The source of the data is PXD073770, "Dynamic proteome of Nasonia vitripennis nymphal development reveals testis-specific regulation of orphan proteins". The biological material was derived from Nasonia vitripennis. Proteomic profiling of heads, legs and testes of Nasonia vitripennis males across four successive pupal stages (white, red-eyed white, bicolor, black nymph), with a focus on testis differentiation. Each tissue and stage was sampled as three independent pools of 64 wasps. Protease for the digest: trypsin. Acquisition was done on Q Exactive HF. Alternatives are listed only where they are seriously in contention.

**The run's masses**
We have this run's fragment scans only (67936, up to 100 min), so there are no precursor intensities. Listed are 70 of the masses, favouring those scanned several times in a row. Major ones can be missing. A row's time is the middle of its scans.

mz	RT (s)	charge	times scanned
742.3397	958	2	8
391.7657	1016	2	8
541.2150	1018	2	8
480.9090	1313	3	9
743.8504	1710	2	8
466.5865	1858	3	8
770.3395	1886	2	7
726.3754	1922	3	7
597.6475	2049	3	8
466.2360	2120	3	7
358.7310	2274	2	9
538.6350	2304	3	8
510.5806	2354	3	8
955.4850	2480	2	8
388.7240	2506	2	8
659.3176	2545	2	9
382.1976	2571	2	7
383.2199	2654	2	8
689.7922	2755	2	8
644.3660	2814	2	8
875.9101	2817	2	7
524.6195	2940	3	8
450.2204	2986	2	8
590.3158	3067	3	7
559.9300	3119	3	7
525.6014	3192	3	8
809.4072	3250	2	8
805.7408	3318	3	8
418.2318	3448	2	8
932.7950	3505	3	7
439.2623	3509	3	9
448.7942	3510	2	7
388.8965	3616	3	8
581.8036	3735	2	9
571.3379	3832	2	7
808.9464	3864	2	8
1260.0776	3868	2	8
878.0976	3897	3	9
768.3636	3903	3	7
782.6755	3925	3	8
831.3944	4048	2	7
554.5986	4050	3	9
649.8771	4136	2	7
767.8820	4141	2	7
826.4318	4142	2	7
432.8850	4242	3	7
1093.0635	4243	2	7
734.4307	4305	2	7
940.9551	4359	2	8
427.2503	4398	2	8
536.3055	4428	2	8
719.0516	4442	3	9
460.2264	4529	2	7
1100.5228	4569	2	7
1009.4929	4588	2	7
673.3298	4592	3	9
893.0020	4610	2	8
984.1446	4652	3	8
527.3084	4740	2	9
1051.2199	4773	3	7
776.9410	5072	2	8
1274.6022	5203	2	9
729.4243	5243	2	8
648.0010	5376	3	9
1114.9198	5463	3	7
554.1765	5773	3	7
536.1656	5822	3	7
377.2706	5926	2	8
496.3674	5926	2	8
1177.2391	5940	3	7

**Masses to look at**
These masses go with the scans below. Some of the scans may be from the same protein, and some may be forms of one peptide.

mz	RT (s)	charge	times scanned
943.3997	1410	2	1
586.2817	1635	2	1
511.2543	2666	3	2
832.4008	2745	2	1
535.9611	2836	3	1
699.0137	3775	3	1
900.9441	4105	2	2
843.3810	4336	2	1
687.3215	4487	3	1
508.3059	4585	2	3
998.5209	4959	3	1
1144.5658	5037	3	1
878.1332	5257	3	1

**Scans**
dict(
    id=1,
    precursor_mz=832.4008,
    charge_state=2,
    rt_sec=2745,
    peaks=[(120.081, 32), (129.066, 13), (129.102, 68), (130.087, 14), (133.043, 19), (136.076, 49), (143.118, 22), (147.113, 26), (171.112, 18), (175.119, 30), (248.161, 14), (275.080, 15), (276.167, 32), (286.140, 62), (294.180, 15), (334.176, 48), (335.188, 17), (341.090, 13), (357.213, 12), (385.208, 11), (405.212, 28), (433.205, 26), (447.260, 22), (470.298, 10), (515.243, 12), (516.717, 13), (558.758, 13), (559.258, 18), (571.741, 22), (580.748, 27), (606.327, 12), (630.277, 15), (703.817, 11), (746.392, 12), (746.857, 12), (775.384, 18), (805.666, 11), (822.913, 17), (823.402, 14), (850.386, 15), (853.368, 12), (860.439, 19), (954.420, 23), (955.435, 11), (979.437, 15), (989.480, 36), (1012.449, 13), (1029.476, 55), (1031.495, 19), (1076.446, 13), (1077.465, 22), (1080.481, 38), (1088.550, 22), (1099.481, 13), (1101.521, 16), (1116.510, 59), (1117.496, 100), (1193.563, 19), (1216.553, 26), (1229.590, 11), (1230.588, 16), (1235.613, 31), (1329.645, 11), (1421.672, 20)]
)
Peak assignments:
- y1+ +K, 147.11
- y2+ +T, 248.16
- y3+ +S, 335.19
- y9+, 1029.48
- y9++, 515.24
- y10+ +S, 1116.51
- y10++, 558.76
- y11+ +I, 1229.59
- b2+ +GL, 171.11
- b3+ +D, 286.14
- b4+ +F, 433.21
- y1-H2O+, 129.10
- y1-NH3+, 130.09
- y9-NH3+, 1012.45
- y10-NH3+, 1099.48
- a2+, 143.12
- a4+, 405.21
- int(ISPS), 385.21
- Imm-F, 120.08
- Imm-C(cam), 133.04
- y10++ 13C, 559.26
- y11+ 13C, 1230.59
Peptide call: GLDFISPSHNC[Carbamidomethyl]VSTK with an M+2 precursor
Confidence: high
Source protein: Sema domain-containing protein (A0A7M7QRF8)

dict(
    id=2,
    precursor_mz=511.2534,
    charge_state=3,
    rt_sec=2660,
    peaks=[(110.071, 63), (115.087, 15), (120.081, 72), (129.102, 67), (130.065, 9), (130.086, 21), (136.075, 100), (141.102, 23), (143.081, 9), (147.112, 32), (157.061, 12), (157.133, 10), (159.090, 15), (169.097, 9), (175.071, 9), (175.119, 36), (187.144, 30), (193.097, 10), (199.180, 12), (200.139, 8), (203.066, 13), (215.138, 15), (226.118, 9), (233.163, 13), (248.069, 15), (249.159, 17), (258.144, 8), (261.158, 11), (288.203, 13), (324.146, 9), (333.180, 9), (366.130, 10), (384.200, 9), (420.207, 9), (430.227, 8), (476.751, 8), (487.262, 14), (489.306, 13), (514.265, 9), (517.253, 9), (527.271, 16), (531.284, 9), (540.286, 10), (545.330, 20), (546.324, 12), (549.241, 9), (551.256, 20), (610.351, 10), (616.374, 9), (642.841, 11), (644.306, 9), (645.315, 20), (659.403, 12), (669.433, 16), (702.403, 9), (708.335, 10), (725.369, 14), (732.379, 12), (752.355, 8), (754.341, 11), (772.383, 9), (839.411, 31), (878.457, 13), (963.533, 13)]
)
Peak assignments:
- y1+ +R, 175.12
- y4+ +HLD, 540.29
- y6+ +GQ, 725.37
- y7+ +N, 839.41
- y7++, 420.21
- y8++ +I, 476.75
- y9++ +T, 527.27
- b2+ +SD, 203.07
- b3+ +Y, 366.13
- y6-NH3+, 708.34
- a2+, 175.07
- Imm-H, 110.07
- Imm-Y, 136.08
Peptide call: SDYLTINGQHLDR
Confidence: high
Source protein: Sema domain-containing protein (A0A7M7QRF8)

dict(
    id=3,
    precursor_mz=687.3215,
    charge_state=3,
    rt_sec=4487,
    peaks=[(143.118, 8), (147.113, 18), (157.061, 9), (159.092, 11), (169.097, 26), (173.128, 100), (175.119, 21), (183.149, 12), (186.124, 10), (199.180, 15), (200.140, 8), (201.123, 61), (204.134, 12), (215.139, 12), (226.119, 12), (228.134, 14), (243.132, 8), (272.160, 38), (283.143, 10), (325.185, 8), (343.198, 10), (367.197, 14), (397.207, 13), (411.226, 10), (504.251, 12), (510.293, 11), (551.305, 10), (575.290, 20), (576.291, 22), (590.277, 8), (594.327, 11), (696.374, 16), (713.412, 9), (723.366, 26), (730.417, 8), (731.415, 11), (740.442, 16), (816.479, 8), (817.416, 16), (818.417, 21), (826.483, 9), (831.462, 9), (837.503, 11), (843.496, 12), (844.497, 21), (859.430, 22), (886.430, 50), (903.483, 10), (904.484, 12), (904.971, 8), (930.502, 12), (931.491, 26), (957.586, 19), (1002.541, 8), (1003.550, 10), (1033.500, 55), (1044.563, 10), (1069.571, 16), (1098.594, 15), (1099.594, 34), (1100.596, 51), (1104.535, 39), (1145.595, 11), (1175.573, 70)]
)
Peak assignments:
- y1+ +K, 147.11
- y3+ +SY, 397.21
- y4+ +I, 510.29
- y5+ +W, 696.37
- y6+ +Y, 859.43
- y8+ +PL, 1069.57
- Imm-W, 159.09
Peptide call: SDC[Carbamidomethyl]QDAAKDPLYWISYK
Confidence: fairly high
Source protein: Sema domain-containing protein (A0A7M7QRF8)

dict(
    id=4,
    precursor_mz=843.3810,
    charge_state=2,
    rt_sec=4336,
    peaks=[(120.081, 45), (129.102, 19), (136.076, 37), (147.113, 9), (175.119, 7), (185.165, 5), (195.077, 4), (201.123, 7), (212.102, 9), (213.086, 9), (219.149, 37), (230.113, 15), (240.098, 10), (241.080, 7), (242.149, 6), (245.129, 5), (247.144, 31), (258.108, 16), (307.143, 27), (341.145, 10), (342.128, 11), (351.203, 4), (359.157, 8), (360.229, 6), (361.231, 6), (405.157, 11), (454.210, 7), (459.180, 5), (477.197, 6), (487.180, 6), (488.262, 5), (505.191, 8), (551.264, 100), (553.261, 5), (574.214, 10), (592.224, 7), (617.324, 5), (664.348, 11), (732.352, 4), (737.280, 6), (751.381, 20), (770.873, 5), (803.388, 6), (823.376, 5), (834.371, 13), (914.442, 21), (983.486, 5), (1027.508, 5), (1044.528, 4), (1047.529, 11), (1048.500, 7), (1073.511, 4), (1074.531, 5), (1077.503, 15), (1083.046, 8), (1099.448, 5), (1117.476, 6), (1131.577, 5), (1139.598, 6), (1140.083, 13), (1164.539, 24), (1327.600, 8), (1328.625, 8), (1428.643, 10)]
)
Peak assignments:
- y1+ +K, 147.11
- y2+ +C[Carbamidomethyl], 307.14
- y3+ +F, 454.21
- y4+ +P, 551.26
- y5+ +L, 664.35
- y6+ +S, 751.38
- y7+ +Y, 914.44
- y8+ +Y, 1077.50
- y9+ +S, 1164.54
- y10+ +Y, 1327.60
- y11+ +T, 1428.64
- b2+ +QE, 258.11
- b3+ +T, 359.16
- y1-H2O+, 129.10
- b2-H2O+, 240.10
- b2-NH3+, 241.08
- b3-H2O+, 341.15
- b3-NH3+, 342.13
- b4-NH3+, 505.19
- b5-NH3+, 592.22
- b9-H2O+, 1117.48
- a2+, 230.11
- p-H2O++, 834.37
- int(SL), 201.12
- int(PF), 245.13
- int(PFC[Carbamidomethyl]), 405.16
- Imm-F, 120.08
- Imm-Y, 136.08
Peptide call: QETYSYYSLPFC[Carbamidomethyl]K
Confidence: high
Source protein: Transmembrane 9 superfamily member (100120759, A0A7M7GEB5)

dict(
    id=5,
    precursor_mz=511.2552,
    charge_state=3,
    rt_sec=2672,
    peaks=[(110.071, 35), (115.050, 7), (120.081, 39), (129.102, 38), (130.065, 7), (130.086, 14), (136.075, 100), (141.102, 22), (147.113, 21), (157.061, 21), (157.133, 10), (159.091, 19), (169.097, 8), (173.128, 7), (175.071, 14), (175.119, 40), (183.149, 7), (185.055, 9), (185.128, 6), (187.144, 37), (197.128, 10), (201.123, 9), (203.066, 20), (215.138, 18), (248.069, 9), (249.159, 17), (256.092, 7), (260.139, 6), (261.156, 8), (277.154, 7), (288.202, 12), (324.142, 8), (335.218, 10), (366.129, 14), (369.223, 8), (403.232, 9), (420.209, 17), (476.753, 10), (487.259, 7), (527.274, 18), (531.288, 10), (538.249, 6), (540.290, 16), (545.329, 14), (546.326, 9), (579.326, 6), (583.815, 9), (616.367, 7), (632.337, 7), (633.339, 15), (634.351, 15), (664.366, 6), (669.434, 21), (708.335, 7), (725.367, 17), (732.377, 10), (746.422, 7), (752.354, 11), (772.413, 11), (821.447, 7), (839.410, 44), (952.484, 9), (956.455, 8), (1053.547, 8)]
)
Same precursor as scan 2 and at about the same time. Recurring here: that scan's b3+, y1+, y4+, y6+, y7+, y7++, y8++ and y9++.
Peak assignments:
- y1+ +R, 175.12
- y3+ +LD, 403.23
- y4+ +H, 540.29
- y6+ +GQ, 725.37
- y7+ +N, 839.41
- y7++, 420.21
- y8+ +I, 952.48
- y8++, 476.75
- y9+ +T, 1053.55
- y9++, 527.27
- y10++ +L, 583.82
- b2+ +SD, 203.07
- b3+ +Y, 366.13
- y6-NH3+, 708.34
- b2-H2O+, 185.06
- a2+, 175.07
- int(LT-CO), 187.14
- int(LT-H2O), 197.13
- int(LT), 215.14
- int(YL-CO), 249.16
- int(YL), 277.15
- Imm-H, 110.07
- Imm-Y, 136.08
Peptide call: SDYLTINGQHLDR
Confidence: high
Source protein: Sema domain-containing protein (A0A7M7QRF8)

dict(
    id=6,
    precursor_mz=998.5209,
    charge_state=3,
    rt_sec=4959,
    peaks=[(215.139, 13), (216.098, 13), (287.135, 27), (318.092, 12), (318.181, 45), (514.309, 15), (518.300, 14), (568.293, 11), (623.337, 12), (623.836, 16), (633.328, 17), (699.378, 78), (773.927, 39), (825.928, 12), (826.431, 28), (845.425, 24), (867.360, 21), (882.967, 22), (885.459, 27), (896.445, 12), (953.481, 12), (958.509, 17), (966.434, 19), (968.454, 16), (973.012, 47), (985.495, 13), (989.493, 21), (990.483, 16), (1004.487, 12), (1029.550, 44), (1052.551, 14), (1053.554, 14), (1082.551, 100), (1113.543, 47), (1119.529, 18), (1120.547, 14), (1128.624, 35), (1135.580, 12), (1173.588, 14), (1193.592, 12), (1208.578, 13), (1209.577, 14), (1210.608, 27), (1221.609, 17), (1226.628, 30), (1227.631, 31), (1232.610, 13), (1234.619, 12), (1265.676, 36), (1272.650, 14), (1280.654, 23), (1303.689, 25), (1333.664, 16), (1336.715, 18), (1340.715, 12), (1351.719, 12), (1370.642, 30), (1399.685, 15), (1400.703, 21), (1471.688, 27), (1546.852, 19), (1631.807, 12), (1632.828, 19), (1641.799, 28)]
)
Peak assignments:
- y7+, 985.50
- y8+ +P, 1082.55
- y9+ +Q, 1210.61
- y10+ +C[Carbamidomethyl], 1370.64
- y11+ +T, 1471.69
- y13+ +GL, 1641.80
- b7+, 896.45
- b8+ +G, 953.48
- b9+ +V, 1052.55
- b12+ +TVV, 1351.72
- y7-NH3+, 968.45
- y9-NH3+, 1193.59
- b10-H2O+, 1135.58
- b10-H2O++, 568.29
- b16-H2O++, 882.97
- b24-H2O++, 1400.70
- b9+ 13C, 1053.55
Peptide call: TFKDIYQGVTVVGLTC[Carbamidomethyl]QPYEELYIR with an M+1 precursor
Confidence: fairly high
Source protein: Sema domain-containing protein (A0A7M7QRF8)

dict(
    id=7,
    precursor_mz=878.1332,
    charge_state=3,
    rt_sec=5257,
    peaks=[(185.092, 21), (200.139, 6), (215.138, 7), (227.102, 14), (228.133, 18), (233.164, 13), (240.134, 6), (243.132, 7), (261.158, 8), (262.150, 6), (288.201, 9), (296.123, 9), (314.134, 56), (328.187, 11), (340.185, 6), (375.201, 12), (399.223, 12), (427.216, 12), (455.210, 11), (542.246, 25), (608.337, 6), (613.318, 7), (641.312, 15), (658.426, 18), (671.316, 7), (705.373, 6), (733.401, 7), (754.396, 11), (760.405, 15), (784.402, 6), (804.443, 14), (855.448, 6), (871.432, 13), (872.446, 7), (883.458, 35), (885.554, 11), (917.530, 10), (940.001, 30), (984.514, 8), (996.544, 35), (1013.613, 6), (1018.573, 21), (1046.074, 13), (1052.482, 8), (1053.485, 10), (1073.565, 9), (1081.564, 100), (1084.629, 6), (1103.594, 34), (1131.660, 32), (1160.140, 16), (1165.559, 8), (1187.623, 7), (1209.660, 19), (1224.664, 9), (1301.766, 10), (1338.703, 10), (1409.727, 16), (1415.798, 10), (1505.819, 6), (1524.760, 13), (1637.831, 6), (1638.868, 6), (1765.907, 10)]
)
Peak assignments:
- y5+, 671.32
- y6+ +L, 784.40
- y7+ +S, 871.43
- y8+ +L, 984.51
- y9+ +P, 1081.56
- y10+ +K, 1209.66
- y11+ +E, 1338.70
- y12+ +A, 1409.73
- y12++, 705.37
- y13+ +D, 1524.76
- y14+ +L, 1637.83
- y16+ +GA, 1765.91
- y16++, 883.46
- y17++ +L, 940.00
- y18++ +L, 996.54
- y20++ +DV, 1103.59
- y21++ +I, 1160.14
- y22++ +E, 1224.66
- b2+ +SP, 185.09
- b3+ +E, 314.13
- b4+ +I, 427.22
- b5+ +D, 542.25
- b6+ +V, 641.31
- b7+ +L, 754.40
- b20++, 1046.07
- b3-H2O+, 296.12
- a4+, 399.22
- a6+, 613.32
- p-NH3+++, 872.45
- int(EI-CO), 215.14
- int(PE), 227.10
- int(EI), 243.13
- int(IDV), 328.19
- int(PEI), 340.19
- int(PEID), 455.21
Peptide call: SPEIDVLLGALDAEKPLSLEYGFR
Confidence: high
Source protein: Sema domain-containing protein (A0A7M7QRF8)

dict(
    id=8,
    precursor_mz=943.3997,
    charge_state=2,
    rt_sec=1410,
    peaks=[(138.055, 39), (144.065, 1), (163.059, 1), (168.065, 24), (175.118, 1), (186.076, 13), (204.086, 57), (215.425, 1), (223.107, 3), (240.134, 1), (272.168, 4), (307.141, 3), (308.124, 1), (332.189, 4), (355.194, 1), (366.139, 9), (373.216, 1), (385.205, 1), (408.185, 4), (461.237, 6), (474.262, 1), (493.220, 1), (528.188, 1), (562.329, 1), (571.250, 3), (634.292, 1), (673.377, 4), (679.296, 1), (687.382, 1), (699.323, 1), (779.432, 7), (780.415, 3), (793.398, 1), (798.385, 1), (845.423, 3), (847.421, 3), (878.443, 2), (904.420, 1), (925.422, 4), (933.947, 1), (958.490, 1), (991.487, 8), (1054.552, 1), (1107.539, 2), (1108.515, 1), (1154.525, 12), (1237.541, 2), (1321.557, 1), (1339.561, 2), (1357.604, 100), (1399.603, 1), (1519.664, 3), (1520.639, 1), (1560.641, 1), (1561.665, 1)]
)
Peak assignments:
- y1+ +R, 175.12
- y2+ +P, 272.17
- y3+ +T, 373.22
- y4+ +T, 474.26
- y5+ +C[Carbamidomethyl], 634.29
- y8+ +GVN, 904.42
- b3+ +SYG, 308.12
- a2+, 223.11
- oxonium HexNAc fragment, 138.06
- oxonium HexNAc fragment, 144.07
- oxonium HexNAc-2H2O, 168.07
- oxonium HexNAc-H2O, 186.08
- oxonium HexNAc, 204.09
- oxonium HexHexNAc, 366.14
- oxonium Hex2HexNAc, 528.19
- Y1++, 679.30
- Y0+, 1154.53
- Y1+, 1357.60
Peptide call: SYGVN[Glycan:HexNAc2Hex2]C[Carbamidomethyl]TTPR with an M+1 precursor
Confidence: fairly high
Source protein: Sema domain-containing protein (A0A7M7QRF8)

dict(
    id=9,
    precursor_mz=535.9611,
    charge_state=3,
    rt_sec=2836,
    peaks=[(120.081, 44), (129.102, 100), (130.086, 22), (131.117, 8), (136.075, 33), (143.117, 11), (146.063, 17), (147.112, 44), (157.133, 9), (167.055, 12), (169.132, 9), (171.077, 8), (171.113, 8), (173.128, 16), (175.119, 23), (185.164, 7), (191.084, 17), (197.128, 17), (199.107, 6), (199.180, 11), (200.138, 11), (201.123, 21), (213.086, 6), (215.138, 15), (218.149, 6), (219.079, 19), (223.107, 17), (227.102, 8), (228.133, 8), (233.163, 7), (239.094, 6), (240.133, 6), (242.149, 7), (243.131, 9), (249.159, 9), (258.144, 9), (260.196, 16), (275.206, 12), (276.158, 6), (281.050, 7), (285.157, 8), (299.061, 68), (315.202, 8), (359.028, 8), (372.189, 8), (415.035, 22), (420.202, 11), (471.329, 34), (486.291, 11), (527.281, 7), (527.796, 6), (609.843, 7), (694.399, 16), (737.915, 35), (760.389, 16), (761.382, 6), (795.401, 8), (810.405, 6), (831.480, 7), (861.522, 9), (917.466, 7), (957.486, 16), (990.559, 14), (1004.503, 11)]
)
Peak assignments:
- y1+ +K, 147.11
- y2+ +K, 275.21
- y4+ +PV, 471.33
- y7+ +FKD, 861.52
- y8+ +E, 990.56
- y12++, 694.40
- y13++ +S, 737.92
- b2+ +MS, 219.08
- y1-H2O+, 129.10
- y1-NH3+, 130.09
- a2+, 191.08
- int(SGL-H2O), 240.13
- int(SGL), 258.14
- int(GLN), 285.16
- int(SGLN), 372.19
- Imm-F, 120.08
Peptide call: MSGLNIEFKDPVKK
Confidence: high
Source protein: Transmembrane 9 superfamily member (100120759, A0A7M7GEB5)

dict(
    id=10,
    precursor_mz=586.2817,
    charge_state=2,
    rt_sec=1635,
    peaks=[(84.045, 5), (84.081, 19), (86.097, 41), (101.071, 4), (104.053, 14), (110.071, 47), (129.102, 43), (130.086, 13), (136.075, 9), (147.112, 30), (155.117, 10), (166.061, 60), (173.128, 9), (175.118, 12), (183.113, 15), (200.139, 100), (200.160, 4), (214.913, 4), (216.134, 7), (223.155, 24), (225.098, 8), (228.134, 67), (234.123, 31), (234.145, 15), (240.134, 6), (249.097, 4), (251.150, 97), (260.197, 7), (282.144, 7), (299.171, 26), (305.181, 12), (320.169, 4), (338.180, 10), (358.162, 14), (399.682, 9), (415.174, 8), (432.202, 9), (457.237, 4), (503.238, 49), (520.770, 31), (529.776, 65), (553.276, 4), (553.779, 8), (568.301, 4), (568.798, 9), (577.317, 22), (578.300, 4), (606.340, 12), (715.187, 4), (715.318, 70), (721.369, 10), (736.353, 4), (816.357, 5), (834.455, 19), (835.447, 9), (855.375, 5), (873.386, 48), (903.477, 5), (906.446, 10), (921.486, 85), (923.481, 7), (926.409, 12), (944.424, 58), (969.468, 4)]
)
Peak assignments:
- y1+ +R, 175.12
- y3+ +PC[Carbamidomethyl], 432.20
- y4+ +A, 503.24
- y6+ +PD, 715.32
- y6++, 358.16
- y7+ +T, 816.36
- y8+ +G, 873.39
- y9+ +A, 944.42
- b2+ +NL, 228.13
- b3+ +A, 299.17
- b5+ +GT, 457.24
- y3-NH3+, 415.17
- y7-H2O++, 399.68
- y8-H2O+, 855.38
- y9-H2O+, 926.41
- b3-NH3+, 282.14
- b4-H2O+, 338.18
- a2+, 200.14
- Imm-L/I, 86.10
Peptide call: NLAGTPDAPC[Carbamidomethyl]R
Confidence: high
Source protein: Transmembrane 9 superfamily member (100120759, A0A7M7GEB5)
Probable co-eluting peptide: IHSLDSTLASK/2 at m/z 586.32, with y1+ 147.11, y2+ 234.15, b2+ 251.15, y3+ 305.18, y6+ 606.34, y7+ 721.37, y8+ 834.46, y9+ 921.49

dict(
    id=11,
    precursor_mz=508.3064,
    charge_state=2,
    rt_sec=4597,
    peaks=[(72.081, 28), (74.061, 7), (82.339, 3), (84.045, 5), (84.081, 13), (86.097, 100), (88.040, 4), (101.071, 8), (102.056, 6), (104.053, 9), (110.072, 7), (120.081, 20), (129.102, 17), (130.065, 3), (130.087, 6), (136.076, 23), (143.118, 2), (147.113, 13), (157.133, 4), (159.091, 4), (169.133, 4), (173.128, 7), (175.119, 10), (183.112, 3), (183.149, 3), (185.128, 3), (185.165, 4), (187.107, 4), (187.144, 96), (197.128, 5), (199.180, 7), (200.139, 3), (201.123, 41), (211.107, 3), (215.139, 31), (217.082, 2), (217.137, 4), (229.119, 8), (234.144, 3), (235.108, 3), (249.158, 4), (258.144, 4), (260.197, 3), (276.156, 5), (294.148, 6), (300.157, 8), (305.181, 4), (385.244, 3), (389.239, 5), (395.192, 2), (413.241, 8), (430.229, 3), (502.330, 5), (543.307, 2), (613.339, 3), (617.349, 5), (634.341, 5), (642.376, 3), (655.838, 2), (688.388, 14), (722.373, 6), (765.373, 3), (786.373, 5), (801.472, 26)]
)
Peak assignments:
- y1+ +K, 147.11
- y2+ +E, 276.16
- y3+ +I, 389.24
- y5+ +DL, 617.35
- y6+ +A, 688.39
- y7+ +L, 801.47
- b2+ +TL, 215.14
- y1-H2O+, 129.10
- y1-NH3+, 130.09
- y2-H2O+, 258.14
- b2-H2O+, 197.13
- a1+, 74.06
- a2+, 187.14
- int(LA-CO), 157.13
- int(LA), 185.13
- int(DL-CO), 201.12
- int(DL), 229.12
- int(LAD), 300.16
- int(LLAD), 413.24
- Imm-E-H2O, 84.05
- Imm-K-NH3, 84.08
- Imm-L/I, 86.10
- Imm-D, 88.04
- Imm-E, 102.06
Peptide call: TLLADLIEK
Confidence: high
Source protein: Sema domain-containing protein (A0A7M7QRF8)

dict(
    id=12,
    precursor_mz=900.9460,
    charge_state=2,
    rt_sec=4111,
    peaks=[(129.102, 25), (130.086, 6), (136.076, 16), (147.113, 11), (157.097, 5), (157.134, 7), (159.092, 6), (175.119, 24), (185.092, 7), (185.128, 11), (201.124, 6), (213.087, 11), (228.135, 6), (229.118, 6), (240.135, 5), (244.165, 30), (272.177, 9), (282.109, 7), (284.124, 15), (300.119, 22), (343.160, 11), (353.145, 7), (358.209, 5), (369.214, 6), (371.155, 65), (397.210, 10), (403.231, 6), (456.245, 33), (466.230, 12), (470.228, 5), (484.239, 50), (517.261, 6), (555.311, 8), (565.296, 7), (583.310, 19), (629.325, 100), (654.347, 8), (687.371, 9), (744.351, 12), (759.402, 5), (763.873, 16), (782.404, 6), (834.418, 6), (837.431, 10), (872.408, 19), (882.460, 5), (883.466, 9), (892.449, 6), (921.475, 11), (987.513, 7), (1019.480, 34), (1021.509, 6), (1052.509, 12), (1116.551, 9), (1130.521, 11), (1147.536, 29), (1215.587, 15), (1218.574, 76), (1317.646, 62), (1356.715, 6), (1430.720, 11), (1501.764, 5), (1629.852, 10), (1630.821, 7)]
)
Peak assignments:
- y1+ +R, 175.12
- y3+ +VE, 403.23
- y5+ +PE, 629.33
- y6+ +D, 744.35
- y7+ +Q, 872.41
- y8+ +F, 1019.48
- y9+ +Q, 1147.54
- y10+ +A, 1218.57
- y11+ +V, 1317.65
- y12+ +I, 1430.72
- y13+ +A, 1501.76
- b2+ +SP, 185.09
- b3+ +D, 300.12
- b4+ +A, 371.16
- b5+ +I, 484.24
- b6+ +V, 583.31
- b7+ +A, 654.35
- b8+ +Q, 782.40
- y9-NH3+, 1130.52
- b3-H2O+, 282.11
- b4-H2O+, 353.15
- b5-H2O+, 466.23
- b6-H2O+, 565.30
- a2+, 157.10
- a4+, 343.16
- a5+, 456.25
- a6+, 555.31
- int(AI-CO), 157.13
- int(AI), 185.13
- int(EV-CO), 201.12
- int(PD), 213.09
- int(EV), 229.12
- int(PDA), 284.12
- int(PDAI), 397.21
Peptide call: SPDAIVAQFQDPEVER
Confidence: high
Source protein: Sema domain-containing protein (A0A7M7QRF8)

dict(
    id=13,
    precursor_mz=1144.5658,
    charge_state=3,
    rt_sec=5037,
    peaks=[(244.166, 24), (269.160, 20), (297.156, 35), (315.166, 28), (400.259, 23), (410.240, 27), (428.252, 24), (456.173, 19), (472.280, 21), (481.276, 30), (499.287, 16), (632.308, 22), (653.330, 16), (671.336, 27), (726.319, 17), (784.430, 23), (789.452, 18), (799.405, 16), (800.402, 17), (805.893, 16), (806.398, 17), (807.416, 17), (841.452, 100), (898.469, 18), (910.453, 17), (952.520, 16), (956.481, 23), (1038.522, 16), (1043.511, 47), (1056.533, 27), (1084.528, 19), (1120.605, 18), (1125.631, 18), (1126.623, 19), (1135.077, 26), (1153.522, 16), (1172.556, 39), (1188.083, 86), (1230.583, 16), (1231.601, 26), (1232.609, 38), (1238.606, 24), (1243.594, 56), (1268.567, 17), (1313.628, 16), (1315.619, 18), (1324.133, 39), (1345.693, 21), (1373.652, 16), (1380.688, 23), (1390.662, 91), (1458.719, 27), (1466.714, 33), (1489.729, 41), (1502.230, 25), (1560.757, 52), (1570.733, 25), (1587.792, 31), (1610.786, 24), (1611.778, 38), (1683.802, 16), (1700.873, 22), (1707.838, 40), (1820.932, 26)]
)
Peak assignments:
- y2+ +PK, 244.17
- y9+, 956.48
- y10+ +S, 1043.51
- y11+ +E, 1172.56
- y12+ +A, 1243.59
- y13+ +F, 1390.66
- y14+ +V, 1489.73
- y15+ +A, 1560.76
- y16+ +F, 1707.84
- y17+ +L, 1820.93
- y22++, 1188.08
- y23++ +T, 1238.61
- y25++ +GN, 1324.13
- y26++ +L, 1380.69
- y28++ +GD, 1466.71
- y29++ +A, 1502.23
- b4+, 315.17
- b5+ +L, 428.25
- b6+ +A, 499.29
- b8+ +GD, 671.34
- b9+ +L, 784.43
- b10+ +G, 841.45
- b12+ +NT, 1056.53
- b17+, 1610.79
- y13-NH3+, 1373.65
- y25-NH3++, 1315.62
- b4-H2O+, 297.16
- b5-H2O+, 410.24
- b6-H2O+, 481.28
- b8-H2O+, 653.33
- b12-H2O+, 1038.52
- a5+, 400.26
- int(PQDD), 456.17
- b17+ 13C, 1611.78
Peptide call: AGSVLAGDLGNTPQDDVLFAVFAESDGPNNSKPK with an M+1 precursor
Confidence: high
Source protein: Sema domain-containing protein (A0A7M7QRF8)

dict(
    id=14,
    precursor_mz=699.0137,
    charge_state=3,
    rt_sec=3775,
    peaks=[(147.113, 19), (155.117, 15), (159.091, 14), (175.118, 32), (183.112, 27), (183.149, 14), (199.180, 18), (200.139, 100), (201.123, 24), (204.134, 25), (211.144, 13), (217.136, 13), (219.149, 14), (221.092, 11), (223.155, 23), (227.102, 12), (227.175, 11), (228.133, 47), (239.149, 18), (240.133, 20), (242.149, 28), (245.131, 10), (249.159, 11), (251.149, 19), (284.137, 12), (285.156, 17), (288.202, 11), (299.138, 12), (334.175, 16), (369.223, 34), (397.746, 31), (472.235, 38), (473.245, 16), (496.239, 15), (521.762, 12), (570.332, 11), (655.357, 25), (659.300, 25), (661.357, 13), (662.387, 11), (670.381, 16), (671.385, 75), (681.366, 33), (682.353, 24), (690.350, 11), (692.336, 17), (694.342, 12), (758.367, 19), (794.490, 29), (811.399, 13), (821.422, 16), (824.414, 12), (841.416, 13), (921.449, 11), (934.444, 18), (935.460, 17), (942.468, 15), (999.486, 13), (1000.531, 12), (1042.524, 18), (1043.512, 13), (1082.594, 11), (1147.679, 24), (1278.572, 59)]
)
Peak assignments:
- y1+ +K, 147.11
- y2+ +G, 204.13
- y4+ +YE, 496.24
- y5+ +Y, 659.30
- y6+ +V, 758.37
- y7+ +Y, 921.45
- y10+ +PEM, 1278.57
- y13++ +IQK, 824.41
- y15++ +GY, 934.44
- b2+ +NL, 228.13
- b3+ +G, 285.16
- a2+, 200.14
- int(LGY), 334.18
Peptide call: NLGYIQKPEMYVYYEGK
Confidence: high
Source protein: Sema domain-containing protein (A0A7M7QRF8)

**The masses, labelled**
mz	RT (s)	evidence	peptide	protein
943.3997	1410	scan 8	SYGVN[Glycan:HexNAc2Hex2]C[Carbamidomethyl]TTPR with an M+1 precursor	Sema domain-containing protein (A0A7M7QRF8)
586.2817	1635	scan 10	NLAGTPDAPC[Carbamidomethyl]R	Transmembrane 9 superfamily member (A0A7M7GEB5)
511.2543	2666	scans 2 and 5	SDYLTINGQHLDR	Sema domain-containing protein (A0A7M7QRF8)
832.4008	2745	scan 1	GLDFISPSHNC[Carbamidomethyl]VSTK with an M+2 precursor	Sema domain-containing protein (A0A7M7QRF8)
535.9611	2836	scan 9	MSGLNIEFKDPVKK	Transmembrane 9 superfamily member (A0A7M7GEB5)
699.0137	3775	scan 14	NLGYIQKPEMYVYYEGK	Sema domain-containing protein (A0A7M7QRF8)
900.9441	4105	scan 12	SPDAIVAQFQDPEVER	Sema domain-containing protein (A0A7M7QRF8)
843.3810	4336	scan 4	QETYSYYSLPFC[Carbamidomethyl]K	Transmembrane 9 superfamily member (A0A7M7GEB5)
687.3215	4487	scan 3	SDC[Carbamidomethyl]QDAAKDPLYWISYK	Sema domain-containing protein (A0A7M7QRF8)
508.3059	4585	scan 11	TLLADLIEK	Sema domain-containing protein (A0A7M7QRF8)
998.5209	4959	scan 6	TFKDIYQGVTVVGLTC[Carbamidomethyl]QPYEELYIR with an M+1 precursor	Sema domain-containing protein (A0A7M7QRF8)
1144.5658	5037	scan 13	AGSVLAGDLGNTPQDDVLFAVFAESDGPNNSKPK with an M+1 precursor	Sema domain-containing protein (A0A7M7QRF8)
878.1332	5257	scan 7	SPEIDVLLGALDAEKPLSLEYGFR	Sema domain-containing protein (A0A7M7QRF8)

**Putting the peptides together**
- Scans 1, 2, 3, 5, 6, 7, 8, 11, 12, 13 and 14: 10 peptides of Sema domain-containing protein (A0A7M7QRF8). These scans cover residues 29-44, 299-332, 364-378, 522-538, 594-603, 878-902, 1062-1078, 1097-1120, 1158-1170 and 1418-1426 of its 1916 residues.
- Scans 4, 9 and 10: 3 peptides of Transmembrane 9 superfamily member (100120759, A0A7M7GEB5). These scans cover residues 49-61, 85-98 and 418-428 of its 588 residues.